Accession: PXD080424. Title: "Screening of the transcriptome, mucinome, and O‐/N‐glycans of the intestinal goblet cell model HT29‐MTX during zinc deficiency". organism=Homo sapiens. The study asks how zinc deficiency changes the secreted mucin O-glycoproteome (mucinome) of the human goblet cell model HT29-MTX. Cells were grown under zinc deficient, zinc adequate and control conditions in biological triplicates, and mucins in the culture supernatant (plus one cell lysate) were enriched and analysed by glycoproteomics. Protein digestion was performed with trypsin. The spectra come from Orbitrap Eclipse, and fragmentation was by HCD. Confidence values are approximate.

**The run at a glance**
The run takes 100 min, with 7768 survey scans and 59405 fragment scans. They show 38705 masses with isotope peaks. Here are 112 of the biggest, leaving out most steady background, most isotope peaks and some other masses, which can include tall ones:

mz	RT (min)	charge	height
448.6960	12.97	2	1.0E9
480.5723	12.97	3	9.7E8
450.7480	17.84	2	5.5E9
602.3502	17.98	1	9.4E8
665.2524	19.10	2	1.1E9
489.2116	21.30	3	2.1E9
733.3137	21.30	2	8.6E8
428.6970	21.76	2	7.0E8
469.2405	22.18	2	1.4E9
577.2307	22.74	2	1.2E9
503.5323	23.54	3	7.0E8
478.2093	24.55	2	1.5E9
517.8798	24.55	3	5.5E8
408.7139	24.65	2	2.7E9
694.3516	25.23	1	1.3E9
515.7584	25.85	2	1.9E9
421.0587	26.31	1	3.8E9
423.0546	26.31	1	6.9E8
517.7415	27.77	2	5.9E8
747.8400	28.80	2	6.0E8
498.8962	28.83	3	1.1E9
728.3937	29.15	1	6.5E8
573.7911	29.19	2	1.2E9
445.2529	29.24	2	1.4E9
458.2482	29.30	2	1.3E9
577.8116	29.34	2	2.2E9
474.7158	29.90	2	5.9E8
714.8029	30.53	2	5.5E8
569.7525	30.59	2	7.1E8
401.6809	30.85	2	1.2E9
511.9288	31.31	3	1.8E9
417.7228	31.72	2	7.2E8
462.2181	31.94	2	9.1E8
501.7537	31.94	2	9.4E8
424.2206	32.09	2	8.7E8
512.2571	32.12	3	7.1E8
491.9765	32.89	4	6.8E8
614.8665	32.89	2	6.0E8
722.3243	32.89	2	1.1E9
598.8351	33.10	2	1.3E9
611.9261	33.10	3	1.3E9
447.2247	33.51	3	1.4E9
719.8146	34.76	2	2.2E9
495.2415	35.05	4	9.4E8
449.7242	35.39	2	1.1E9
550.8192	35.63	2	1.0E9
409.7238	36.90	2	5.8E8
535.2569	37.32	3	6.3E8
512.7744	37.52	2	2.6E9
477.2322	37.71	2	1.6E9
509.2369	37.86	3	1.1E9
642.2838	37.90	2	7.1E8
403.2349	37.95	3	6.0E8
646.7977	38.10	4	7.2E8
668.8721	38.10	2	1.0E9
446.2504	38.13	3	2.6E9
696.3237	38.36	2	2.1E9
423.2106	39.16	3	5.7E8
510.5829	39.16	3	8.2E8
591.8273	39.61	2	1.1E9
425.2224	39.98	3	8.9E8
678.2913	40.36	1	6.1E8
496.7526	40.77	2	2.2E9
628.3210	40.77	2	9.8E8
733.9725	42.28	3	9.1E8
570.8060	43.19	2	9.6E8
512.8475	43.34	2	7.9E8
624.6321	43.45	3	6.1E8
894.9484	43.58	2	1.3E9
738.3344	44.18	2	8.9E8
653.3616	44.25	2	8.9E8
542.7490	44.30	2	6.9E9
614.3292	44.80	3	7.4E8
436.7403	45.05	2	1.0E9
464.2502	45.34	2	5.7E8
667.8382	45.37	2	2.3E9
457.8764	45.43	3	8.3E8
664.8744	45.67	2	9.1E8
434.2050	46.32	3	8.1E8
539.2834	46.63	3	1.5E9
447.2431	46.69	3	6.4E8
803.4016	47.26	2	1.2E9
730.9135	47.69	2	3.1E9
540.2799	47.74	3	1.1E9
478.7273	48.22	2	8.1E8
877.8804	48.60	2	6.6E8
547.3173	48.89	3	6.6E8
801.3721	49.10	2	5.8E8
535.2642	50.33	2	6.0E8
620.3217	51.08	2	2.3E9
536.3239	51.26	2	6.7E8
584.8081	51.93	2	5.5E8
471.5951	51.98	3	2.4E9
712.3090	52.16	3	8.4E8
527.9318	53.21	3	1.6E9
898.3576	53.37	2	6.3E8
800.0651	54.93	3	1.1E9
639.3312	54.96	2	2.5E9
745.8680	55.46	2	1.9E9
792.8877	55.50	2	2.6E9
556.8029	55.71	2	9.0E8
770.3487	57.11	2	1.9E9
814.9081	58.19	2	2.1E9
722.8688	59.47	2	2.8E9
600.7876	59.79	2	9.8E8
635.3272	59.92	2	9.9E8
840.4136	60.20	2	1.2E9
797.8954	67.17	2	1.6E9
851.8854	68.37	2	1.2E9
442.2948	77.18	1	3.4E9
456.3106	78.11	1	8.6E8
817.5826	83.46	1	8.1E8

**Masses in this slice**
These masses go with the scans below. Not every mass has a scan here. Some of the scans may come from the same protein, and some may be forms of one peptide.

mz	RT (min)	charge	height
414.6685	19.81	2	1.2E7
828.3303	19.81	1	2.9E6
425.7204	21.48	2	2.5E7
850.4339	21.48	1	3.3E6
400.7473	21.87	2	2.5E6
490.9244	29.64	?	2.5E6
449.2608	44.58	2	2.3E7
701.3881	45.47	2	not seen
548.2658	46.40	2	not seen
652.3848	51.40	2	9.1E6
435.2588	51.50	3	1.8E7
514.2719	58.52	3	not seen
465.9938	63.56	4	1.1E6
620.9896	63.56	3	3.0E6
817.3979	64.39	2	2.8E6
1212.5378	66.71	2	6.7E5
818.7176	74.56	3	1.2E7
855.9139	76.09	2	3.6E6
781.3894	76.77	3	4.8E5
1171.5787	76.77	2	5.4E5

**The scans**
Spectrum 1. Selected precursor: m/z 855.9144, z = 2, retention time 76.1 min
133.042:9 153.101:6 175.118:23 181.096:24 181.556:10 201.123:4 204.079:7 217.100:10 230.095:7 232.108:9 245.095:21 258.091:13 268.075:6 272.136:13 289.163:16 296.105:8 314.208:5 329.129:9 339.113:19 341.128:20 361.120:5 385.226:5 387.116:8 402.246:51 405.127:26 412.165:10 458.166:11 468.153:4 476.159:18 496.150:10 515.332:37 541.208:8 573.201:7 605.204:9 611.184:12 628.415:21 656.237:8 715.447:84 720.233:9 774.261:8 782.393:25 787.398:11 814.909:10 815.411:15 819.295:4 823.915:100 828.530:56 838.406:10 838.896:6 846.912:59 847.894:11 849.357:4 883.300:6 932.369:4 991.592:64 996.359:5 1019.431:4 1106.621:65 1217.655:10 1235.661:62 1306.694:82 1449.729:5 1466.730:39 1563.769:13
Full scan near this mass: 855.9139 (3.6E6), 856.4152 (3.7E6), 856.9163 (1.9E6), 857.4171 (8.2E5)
Likeliest peptide: AEC[Carbamidomethyl]PFLTFDDLLNR
Estimated probability: 50%
Other candidates: n/a
Protein: Asparagine--tRNA ligase, cytoplasmic (NARS1, O43776), if the peptide is right
Fragment assignments: 175.118 -> y1; 289.163 -> y2; 402.246 -> y3; 515.332 -> y4; 361.120 -> b3; 458.166 -> b4; 272.136 -> y2-NH3; 385.226 -> y3-NH3; 1235.661 -> y10-H2O; 846.912 -> prec-H2O 2+; 133.042 -> immonium C(cam)

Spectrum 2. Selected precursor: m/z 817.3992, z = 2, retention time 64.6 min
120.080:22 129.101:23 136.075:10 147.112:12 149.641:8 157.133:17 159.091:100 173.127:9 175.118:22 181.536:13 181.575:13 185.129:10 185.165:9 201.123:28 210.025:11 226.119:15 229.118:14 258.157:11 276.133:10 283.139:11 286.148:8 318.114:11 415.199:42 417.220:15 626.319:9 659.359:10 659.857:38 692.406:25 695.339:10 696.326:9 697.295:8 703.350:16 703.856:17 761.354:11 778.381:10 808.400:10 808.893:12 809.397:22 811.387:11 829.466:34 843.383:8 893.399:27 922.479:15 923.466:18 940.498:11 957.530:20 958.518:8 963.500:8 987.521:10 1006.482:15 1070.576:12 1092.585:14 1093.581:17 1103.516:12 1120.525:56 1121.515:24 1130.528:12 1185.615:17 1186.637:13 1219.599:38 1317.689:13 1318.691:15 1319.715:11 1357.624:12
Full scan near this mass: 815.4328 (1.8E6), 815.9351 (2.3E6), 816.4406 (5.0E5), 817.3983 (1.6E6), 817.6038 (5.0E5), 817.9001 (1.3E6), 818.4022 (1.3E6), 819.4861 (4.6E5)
Likeliest peptide: DLWVNIDQMEKDK
Estimated probability: 99%
Other candidates: n/a
Protein: Plexin domain-containing protein 2 (PLXDC2, Q6UX71)
Fragment assignments: 147.112 -> y1; 778.381 -> y6; 893.399 -> y7; 1006.482 -> y8; 1120.525 -> y9; 1219.599 -> y10; 703.350 -> y11 2+; 229.118 -> b2; 415.199 -> b3; 129.101 -> y1-H2O; 761.354 -> y6-NH3; 1103.516 -> y9-NH3; 201.123 -> a2; 808.400 -> prec-H2O 2+; 808.893 -> prec-NH3 2+; 159.091 -> immonium W; 703.856 -> y11 2+ 13C; 809.397 -> prec-NH3 2+ 13C

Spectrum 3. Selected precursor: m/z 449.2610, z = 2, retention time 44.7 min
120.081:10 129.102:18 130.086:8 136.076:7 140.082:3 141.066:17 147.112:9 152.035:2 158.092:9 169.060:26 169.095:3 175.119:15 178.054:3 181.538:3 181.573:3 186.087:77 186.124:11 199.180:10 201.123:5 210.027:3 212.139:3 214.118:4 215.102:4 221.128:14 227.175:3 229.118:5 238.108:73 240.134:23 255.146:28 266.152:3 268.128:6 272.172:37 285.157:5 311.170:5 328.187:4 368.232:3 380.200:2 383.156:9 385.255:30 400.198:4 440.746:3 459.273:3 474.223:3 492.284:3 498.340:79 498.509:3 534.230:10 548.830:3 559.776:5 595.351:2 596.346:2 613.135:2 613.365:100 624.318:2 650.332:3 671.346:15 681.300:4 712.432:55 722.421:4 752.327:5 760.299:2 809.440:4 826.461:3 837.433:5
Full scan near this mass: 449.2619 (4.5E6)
Likeliest peptide: ANVDLLPR
Estimated probability: 99%
Other candidates: n/a
Protein: Mesothelin (MSLN, Q13421)
Fragment assignments: 175.119 -> y1; 272.172 -> y2; 385.255 -> y3; 498.340 -> y4; 613.365 -> y5; 712.432 -> y6; 186.087 -> b2; 285.157 -> b3; 255.146 -> y2-NH3; 368.232 -> y3-NH3; 595.351 -> y5-H2O; 169.060 -> b2-NH3; 268.128 -> b3-NH3; 383.156 -> b4-NH3; 158.092 -> a2; 440.746 -> prec-NH3 2+; 186.124 -> internal-NV-CO; 199.180 -> internal-LL-CO; 201.123 -> internal-DL-CO; 214.118 -> internal-NV; 215.102 -> internal-VD; 227.175 -> internal-LL; 229.118 -> internal-DL; 328.187 -> internal-VDL

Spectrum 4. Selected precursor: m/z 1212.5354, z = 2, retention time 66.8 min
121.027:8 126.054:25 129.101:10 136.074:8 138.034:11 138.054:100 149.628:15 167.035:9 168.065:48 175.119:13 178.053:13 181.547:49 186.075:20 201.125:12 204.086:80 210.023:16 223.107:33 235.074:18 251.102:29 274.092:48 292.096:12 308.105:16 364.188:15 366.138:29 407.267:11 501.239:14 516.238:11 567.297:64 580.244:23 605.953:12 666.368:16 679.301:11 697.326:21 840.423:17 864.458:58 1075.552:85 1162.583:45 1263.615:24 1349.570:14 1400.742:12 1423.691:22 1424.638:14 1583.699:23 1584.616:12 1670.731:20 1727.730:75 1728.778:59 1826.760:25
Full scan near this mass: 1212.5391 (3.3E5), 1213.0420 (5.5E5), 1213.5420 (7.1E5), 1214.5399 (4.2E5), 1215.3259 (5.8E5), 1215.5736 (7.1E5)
Likeliest peptide: SYLSM[Oxidation]VGSC[Carbamidomethyl]C[Carbamidomethyl]TSPNPTVC[Carbamidomethyl]FLK
Estimated probability: 99%
Other candidates: n/a
Protein: Vitamin D-binding protein (GC, Q3MHN5, Bos taurus), a common contaminant
Fragment assignments: 407.267 -> y3; 567.297 -> y4; 666.368 -> y5; 864.458 -> y7; 1075.552 -> y9; 1162.583 -> y10; 1263.615 -> y11; 1423.691 -> y12; 1583.699 -> y13; 1670.731 -> y14; 1727.730 -> y15; 251.102 -> b2; 364.188 -> b3; 697.326 -> b6; 129.101 -> y1-H2O; 580.244 -> b5-H2O; 679.301 -> b6-H2O; 223.107 -> a2; 201.125 -> internal-LS; 235.074 -> internal-SM[Oxidation]; 308.105 -> internal-C[Carbamidomethyl]F; 136.074 -> immonium Y

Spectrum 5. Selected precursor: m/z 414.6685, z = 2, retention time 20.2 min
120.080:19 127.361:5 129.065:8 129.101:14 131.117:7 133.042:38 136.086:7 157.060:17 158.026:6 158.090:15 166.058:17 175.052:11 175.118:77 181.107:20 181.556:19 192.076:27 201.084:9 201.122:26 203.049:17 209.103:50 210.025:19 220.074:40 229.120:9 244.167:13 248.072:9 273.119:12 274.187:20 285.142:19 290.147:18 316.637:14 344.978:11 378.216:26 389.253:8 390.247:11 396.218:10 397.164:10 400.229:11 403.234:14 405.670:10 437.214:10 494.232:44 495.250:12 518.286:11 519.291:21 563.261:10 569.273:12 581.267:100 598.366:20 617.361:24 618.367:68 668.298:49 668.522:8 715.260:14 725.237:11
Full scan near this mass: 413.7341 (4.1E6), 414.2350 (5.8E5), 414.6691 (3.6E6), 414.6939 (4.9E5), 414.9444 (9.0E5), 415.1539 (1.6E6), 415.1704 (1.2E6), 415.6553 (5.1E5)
Likeliest peptide: C[Carbamidomethyl]SSGFDR
Estimated probability: 99%
Other candidates: n/a
Protein: Plexin domain-containing protein 2 (PLXDC2, Q6UX71) (or a close relative)
Fragment assignments: 175.118 -> y1; 290.147 -> y2; 437.214 -> y3; 494.232 -> y4; 581.267 -> y5; 668.298 -> y6; 248.072 -> b2; 158.090 -> y1-NH3; 273.119 -> y2-NH3; 563.261 -> y5-H2O; 133.042 -> a1; 220.074 -> a2; 405.670 -> prec-H2O 2+; 120.080 -> immonium F

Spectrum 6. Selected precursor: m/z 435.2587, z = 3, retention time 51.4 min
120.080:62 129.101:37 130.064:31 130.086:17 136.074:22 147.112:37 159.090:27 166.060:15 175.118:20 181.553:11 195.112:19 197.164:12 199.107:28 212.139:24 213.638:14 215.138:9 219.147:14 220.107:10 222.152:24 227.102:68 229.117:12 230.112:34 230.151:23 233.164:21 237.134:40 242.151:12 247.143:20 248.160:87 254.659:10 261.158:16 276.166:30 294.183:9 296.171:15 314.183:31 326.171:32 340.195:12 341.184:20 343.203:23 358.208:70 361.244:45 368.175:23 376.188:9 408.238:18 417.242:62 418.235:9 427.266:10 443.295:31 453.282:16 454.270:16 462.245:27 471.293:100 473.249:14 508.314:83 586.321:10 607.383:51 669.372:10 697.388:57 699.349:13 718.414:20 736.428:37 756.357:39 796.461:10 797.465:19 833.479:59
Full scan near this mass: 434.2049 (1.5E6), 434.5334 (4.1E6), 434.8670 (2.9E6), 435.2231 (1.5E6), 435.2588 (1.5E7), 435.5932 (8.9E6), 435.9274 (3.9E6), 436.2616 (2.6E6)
Likeliest peptide: KTQIPEVFLTK
Estimated probability: 99%
Other candidates: n/a
Protein: Vitamin D-binding protein (GC, Q3MHN5, Bos taurus), a common contaminant
Fragment assignments: 147.112 -> y1; 248.160 -> y2; 361.244 -> y3; 508.314 -> y4; 254.659 -> y4 2+; 607.383 -> y5; 736.428 -> y6; 833.479 -> y7; 417.242 -> y7 2+; 230.151 -> b2; 358.208 -> b3; 471.293 -> b4; 697.388 -> b6; 796.461 -> b7; 129.101 -> y1-H2O; 130.086 -> y1-NH3; 718.414 -> y6-H2O; 408.238 -> y7-H2O 2+; 212.139 -> b2-H2O; 340.195 -> b3-H2O; 341.184 -> b3-NH3; 453.282 -> b4-H2O; 454.270 -> b4-NH3; 276.166 -> b5-NH3 2+; 443.295 -> a4; 199.107 -> internal-PE-CO; 215.138 -> internal-LT; 219.147 -> internal-VF-CO; 227.102 -> internal-PE; 229.117 -> internal-EV; 230.112 -> internal-TQ; 233.164 -> internal-FL-CO; 242.151 -> internal-QI; 247.143 -> internal-VF; 261.158 -> internal-FL; 326.171 -> internal-PEV; 376.188 -> internal-EVF; 586.321 -> internal-PEVFL; 120.080 -> immonium F

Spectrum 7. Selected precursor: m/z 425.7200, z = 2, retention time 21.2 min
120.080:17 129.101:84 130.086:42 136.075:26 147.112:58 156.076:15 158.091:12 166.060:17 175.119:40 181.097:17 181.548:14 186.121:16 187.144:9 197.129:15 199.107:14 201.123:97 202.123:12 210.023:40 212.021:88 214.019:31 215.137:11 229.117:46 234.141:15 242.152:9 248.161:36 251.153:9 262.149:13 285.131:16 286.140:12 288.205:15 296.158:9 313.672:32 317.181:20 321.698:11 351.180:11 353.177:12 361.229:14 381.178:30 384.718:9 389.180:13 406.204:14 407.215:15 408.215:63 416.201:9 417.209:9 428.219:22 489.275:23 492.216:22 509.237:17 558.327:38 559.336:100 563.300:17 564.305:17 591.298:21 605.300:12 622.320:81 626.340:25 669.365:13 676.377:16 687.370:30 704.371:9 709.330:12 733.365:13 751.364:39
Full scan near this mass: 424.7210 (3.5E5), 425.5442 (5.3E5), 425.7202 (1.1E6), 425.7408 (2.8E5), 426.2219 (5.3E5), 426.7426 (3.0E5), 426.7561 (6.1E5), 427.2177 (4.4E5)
Likeliest peptide: VELQM[Oxidation]SK
Estimated probability: 99%
Other candidates: n/a
Protein: Plexin domain-containing protein 2 (PLXDC2, Q6UX71)
Fragment assignments: 147.112 -> y1; 234.141 -> y2; 381.178 -> y3; 509.237 -> y4; 622.320 -> y5; 751.364 -> y6; 229.117 -> b2; 129.101 -> y1-H2O; 130.086 -> y1-NH3; 317.181 -> y3-CH4SO; 605.300 -> y5-NH3; 201.123 -> a2; 417.209 -> prec-NH3 2+

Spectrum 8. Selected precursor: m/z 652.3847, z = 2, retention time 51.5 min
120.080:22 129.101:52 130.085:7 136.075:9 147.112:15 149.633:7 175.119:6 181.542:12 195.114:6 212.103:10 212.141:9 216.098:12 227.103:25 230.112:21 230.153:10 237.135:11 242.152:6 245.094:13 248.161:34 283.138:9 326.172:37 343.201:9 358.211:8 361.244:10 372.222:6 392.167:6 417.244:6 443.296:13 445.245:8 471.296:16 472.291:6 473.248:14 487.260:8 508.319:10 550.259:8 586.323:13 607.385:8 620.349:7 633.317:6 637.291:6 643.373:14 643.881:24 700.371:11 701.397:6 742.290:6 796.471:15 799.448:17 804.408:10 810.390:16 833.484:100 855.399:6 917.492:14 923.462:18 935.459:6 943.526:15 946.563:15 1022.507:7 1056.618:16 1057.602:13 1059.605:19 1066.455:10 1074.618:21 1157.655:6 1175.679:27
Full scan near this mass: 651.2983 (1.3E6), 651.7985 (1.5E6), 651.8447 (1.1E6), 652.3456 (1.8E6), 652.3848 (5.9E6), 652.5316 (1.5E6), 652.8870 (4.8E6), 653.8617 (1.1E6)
The same neutral mass as scan 6, in a different charge state and at about the same time. The peaks in common include scan 6's b7, y1, y2, y3, y4, y5, y7 and y7 2+.
Likeliest peptide: KTQIPEVFLTK
Estimated probability: 99%
Other candidates: n/a
Protein: Vitamin D-binding protein (GC, Q3MHN5, Bos taurus), a common contaminant
Fragment assignments: 147.112 -> y1; 248.161 -> y2; 361.244 -> y3; 508.319 -> y4; 607.385 -> y5; 833.484 -> y7; 417.244 -> y7 2+; 946.563 -> y8; 1074.618 -> y9; 1175.679 -> y10; 230.153 -> b2; 358.211 -> b3; 471.296 -> b4; 796.471 -> b7; 943.526 -> b8; 1056.618 -> b9; 1157.655 -> b10; 129.101 -> y1-H2O; 130.085 -> y1-NH3; 1057.602 -> y9-NH3; 212.141 -> b2-H2O; 643.373 -> prec-H2O 2+; 643.881 -> prec-NH3 2+; 227.103 -> internal-PE; 242.152 -> internal-QI; 326.172 -> internal-PEV; 343.201 -> internal-TQI; 586.323 -> internal-PEVFL; 120.080 -> immonium F

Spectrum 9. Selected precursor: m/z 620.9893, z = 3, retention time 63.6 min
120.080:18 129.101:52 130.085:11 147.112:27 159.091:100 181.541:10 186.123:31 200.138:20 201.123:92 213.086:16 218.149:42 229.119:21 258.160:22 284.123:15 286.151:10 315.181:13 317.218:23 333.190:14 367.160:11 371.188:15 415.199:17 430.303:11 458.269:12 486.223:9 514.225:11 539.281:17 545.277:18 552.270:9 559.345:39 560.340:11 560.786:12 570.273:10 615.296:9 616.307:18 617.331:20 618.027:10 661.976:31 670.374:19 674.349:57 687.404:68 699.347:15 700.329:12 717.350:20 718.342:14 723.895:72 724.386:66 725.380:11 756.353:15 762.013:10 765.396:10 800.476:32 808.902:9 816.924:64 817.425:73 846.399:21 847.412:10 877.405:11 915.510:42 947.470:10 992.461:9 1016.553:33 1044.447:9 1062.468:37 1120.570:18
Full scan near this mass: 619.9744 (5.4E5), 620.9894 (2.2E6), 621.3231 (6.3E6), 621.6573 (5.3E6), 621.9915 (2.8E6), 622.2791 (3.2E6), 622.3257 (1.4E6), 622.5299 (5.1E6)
Compared with scan 2, the neutral mass is about 227.16 Da heavier. Shared peaks include scan 2's b2, b3 and y1. Moved by the same mass, divided by the ion's charge: scan 2's y7 to 1120.570 (y9 here), y11 2+ to 816.924 (y13 2+ here).
Likeliest peptide: DLWVNIDQMEKDKVK
Estimated probability: 90%
Other candidates: n/a
Protein: Plexin domain-containing protein 2 (PLXDC2, Q6UX71)
Fragment assignments: 147.112 -> y1; 1120.570 -> y9; 560.786 -> y9 2+; 617.331 -> y10 2+; 674.349 -> y11 2+; 723.895 -> y12 2+; 816.924 -> y13 2+; 229.119 -> b2; 415.199 -> b3; 129.101 -> y1-H2O; 130.085 -> y1-NH3; 552.270 -> y9-NH3 2+; 201.123 -> a2; 159.091 -> immonium W; 817.425 -> y13 2+ 13C
Looks chimeric with: GKFPDATETDLQELVAK [z=3] - 186.123 -> b2; 218.149 -> y2; 317.218 -> y3; 430.303 -> y4; 545.277 -> b5; 559.345 -> y5; 616.307 -> b6; 687.404 -> y6; 846.399 -> b8

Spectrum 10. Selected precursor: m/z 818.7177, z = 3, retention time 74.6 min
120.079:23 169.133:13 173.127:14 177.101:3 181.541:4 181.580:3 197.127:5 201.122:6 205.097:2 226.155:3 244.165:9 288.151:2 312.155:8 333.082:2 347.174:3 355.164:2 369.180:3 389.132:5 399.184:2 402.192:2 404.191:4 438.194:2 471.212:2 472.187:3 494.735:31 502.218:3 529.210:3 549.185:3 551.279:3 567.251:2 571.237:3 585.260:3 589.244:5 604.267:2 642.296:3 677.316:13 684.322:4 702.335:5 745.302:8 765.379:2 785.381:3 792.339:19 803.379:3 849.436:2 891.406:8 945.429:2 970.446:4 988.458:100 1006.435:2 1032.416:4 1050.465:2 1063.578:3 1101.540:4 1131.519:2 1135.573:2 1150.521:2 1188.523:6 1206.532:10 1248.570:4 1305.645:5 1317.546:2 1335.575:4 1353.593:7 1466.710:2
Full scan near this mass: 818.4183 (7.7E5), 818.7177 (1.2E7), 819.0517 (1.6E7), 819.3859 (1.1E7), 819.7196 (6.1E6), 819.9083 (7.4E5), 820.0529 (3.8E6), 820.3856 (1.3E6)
Likeliest peptide: no confident match

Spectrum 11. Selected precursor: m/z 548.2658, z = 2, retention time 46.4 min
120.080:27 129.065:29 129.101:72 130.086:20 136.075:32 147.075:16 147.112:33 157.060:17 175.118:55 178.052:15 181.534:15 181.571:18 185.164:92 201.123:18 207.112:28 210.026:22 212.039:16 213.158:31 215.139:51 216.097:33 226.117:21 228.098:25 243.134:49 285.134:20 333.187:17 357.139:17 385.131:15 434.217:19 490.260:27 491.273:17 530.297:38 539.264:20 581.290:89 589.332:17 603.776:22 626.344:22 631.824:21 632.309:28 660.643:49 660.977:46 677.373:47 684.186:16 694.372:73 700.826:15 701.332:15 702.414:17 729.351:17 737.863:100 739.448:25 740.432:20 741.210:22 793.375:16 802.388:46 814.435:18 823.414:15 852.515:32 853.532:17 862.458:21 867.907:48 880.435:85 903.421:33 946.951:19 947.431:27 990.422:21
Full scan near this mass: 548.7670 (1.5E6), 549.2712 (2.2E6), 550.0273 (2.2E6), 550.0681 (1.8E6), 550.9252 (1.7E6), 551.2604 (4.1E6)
Likeliest peptide: TNGEIFQMR
Estimated probability: 99%
Other candidates: n/a
Protein: Annexin A10 (ANXA10, Q9UJ72)
Fragment assignments: 175.118 -> y1; 434.217 -> y3; 581.290 -> y4; 694.372 -> y5; 823.414 -> y6; 880.435 -> y7; 216.097 -> b2; 385.131 -> b4-NH3; 539.264 -> prec-H2O 2+; 120.080 -> immonium F

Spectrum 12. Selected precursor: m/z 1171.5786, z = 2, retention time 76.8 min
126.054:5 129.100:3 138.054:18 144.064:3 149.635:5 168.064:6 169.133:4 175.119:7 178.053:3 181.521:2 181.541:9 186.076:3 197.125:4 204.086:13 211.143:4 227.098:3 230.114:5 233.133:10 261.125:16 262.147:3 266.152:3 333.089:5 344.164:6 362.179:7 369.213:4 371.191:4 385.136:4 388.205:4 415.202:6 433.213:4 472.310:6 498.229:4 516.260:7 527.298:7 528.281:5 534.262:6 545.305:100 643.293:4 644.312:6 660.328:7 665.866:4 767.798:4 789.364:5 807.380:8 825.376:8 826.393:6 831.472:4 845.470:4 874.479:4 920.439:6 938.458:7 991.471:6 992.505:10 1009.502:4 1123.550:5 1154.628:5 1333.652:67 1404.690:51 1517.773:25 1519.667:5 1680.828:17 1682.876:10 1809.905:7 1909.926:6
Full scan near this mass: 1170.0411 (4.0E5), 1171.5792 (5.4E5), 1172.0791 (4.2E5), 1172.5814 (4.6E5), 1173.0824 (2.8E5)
Likeliest peptide: M[Oxidation]LTATQYIAPLMANFDPSVSR
Estimated probability: 99%
Other candidates: n/a
Protein: Plexin domain-containing protein 2 (PLXDC2, Q6UX71)
Fragment assignments: 175.119 -> y1; 262.147 -> y2; 545.305 -> y5; 660.328 -> y6; 1333.652 -> y12; 1404.690 -> y13; 1517.773 -> y14; 1680.828 -> y15; 1909.926 -> y17; 261.125 -> b2; 362.179 -> b3; 433.213 -> b4; 534.262 -> b5; 825.376 -> b7; 938.458 -> b8; 1009.502 -> b9; 527.298 -> y5-H2O; 528.281 -> y5-NH3; 643.293 -> y6-NH3; 344.164 -> b3-H2O; 369.213 -> b4-CH4SO; 415.202 -> b4-H2O; 644.312 -> b6-H2O; 807.380 -> b7-H2O; 920.439 -> b8-H2O; 233.133 -> a2; 211.143 -> internal-PL; 230.114 -> internal-TQ; 371.191 -> internal-PSVS

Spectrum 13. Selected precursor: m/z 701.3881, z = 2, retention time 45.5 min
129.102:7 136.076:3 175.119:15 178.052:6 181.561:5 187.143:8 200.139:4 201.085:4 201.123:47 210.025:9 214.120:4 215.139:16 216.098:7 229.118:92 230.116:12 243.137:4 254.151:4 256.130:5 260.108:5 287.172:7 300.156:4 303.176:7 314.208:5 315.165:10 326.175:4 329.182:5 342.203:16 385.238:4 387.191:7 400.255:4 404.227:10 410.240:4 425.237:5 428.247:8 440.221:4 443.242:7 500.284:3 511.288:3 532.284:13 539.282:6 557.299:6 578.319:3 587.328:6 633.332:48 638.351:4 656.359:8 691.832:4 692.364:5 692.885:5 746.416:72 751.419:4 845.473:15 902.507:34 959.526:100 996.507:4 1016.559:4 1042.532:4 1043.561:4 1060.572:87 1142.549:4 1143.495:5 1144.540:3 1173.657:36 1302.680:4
Likeliest peptide: VNLTEVTTLQQR
Estimated probability: 95%
Other candidates: n/a
Protein: Dynactin subunit 4 (DCTN4, Q9UJW0)
Fragment assignments: 175.119 -> y1; 303.176 -> y2; 746.416 -> y6; 845.473 -> y7; 1302.680 -> y11; 214.120 -> b2; 428.247 -> b4; 557.299 -> b5; 656.359 -> b6; 410.240 -> b4-H2O; 539.282 -> b5-H2O; 638.351 -> b6-H2O; 400.255 -> a4; 692.885 -> prec-NH3 2+

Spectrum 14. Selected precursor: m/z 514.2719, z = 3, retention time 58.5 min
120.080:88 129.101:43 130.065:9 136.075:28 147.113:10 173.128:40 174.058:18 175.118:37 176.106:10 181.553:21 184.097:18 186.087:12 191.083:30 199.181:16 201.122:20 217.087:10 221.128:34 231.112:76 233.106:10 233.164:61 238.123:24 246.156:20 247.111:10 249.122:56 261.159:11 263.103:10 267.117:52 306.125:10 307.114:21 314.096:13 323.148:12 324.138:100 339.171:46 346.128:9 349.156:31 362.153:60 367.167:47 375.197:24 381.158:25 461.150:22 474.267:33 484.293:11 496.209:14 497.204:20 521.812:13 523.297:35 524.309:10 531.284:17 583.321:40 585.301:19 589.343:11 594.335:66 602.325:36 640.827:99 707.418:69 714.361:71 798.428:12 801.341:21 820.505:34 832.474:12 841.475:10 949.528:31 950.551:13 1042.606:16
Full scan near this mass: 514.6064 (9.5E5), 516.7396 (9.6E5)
Likeliest peptide: IFDSEEILAGYKR
Estimated probability: 99%
Other candidates: n/a
Protein: Asparagine--tRNA ligase, cytoplasmic (NARS1, O43776)
Fragment assignments: 175.118 -> y1; 523.297 -> y4; 594.335 -> y5; 707.418 -> y6; 820.505 -> y7; 640.827 -> y11 2+; 714.361 -> y12 2+; 261.159 -> b2; 531.284 -> y9-NH3 2+; 233.164 -> a2; 461.150 -> internal-DSEE; 120.080 -> immonium F; 136.075 -> immonium Y

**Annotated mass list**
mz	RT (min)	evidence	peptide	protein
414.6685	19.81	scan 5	C[Carbamidomethyl]SSGFDR	PLXDC2 (or a close relative)
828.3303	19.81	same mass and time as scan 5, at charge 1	C[Carbamidomethyl]SSGFDR	PLXDC2 (or a close relative)
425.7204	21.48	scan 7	VELQM[Oxidation]SK	PLXDC2
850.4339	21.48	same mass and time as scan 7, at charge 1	VELQM[Oxidation]SK	PLXDC2
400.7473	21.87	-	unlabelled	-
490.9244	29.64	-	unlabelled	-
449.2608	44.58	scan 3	ANVDLLPR	MSLN
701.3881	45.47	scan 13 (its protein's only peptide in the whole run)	VNLTEVTTLQQR	DCTN4 (rests on one peptide)
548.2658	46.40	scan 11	TNGEIFQMR	ANXA10
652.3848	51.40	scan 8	KTQIPEVFLTK	GC of Bos taurus, a contaminant
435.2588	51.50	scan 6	KTQIPEVFLTK	GC of Bos taurus, a contaminant
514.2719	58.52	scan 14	IFDSEEILAGYKR	NARS1
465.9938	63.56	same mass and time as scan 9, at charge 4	DLWVNIDQMEKDKVK	PLXDC2
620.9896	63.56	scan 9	DLWVNIDQMEKDKVK	PLXDC2
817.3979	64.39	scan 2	DLWVNIDQMEKDK	PLXDC2
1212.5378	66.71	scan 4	SYLSM[Oxidation]VGSC[Carbamidomethyl]C[Carbamidomethyl]TSPNPTVC[Carbamidomethyl]FLK	GC of Bos taurus, a contaminant
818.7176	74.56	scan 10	unlabelled	-
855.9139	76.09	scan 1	AEC[Carbamidomethyl]PFLTFDDLLNR (uncertain)	NARS1, if the peptide is right
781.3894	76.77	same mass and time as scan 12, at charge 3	M[Oxidation]LTATQYIAPLMANFDPSVSR	PLXDC2
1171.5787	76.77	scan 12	M[Oxidation]LTATQYIAPLMANFDPSVSR	PLXDC2

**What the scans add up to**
- Scans 2, 5, 7, 9 and 12: 5 peptides of Plexin domain-containing protein 2 (PLXDC2, Q6UX71). These scans cover residues 130-144, 192-212, 307-313 and 355-361 of its 529 residues. 1 of the peptides could also come from a close relative.
- Scans 4, 6 and 8: 2 peptides of Vitamin D-binding protein (GC, Q3MHN5, Bos taurus), a common contaminant. These scans cover residues 181-201 and 352-362 of its 474 residues.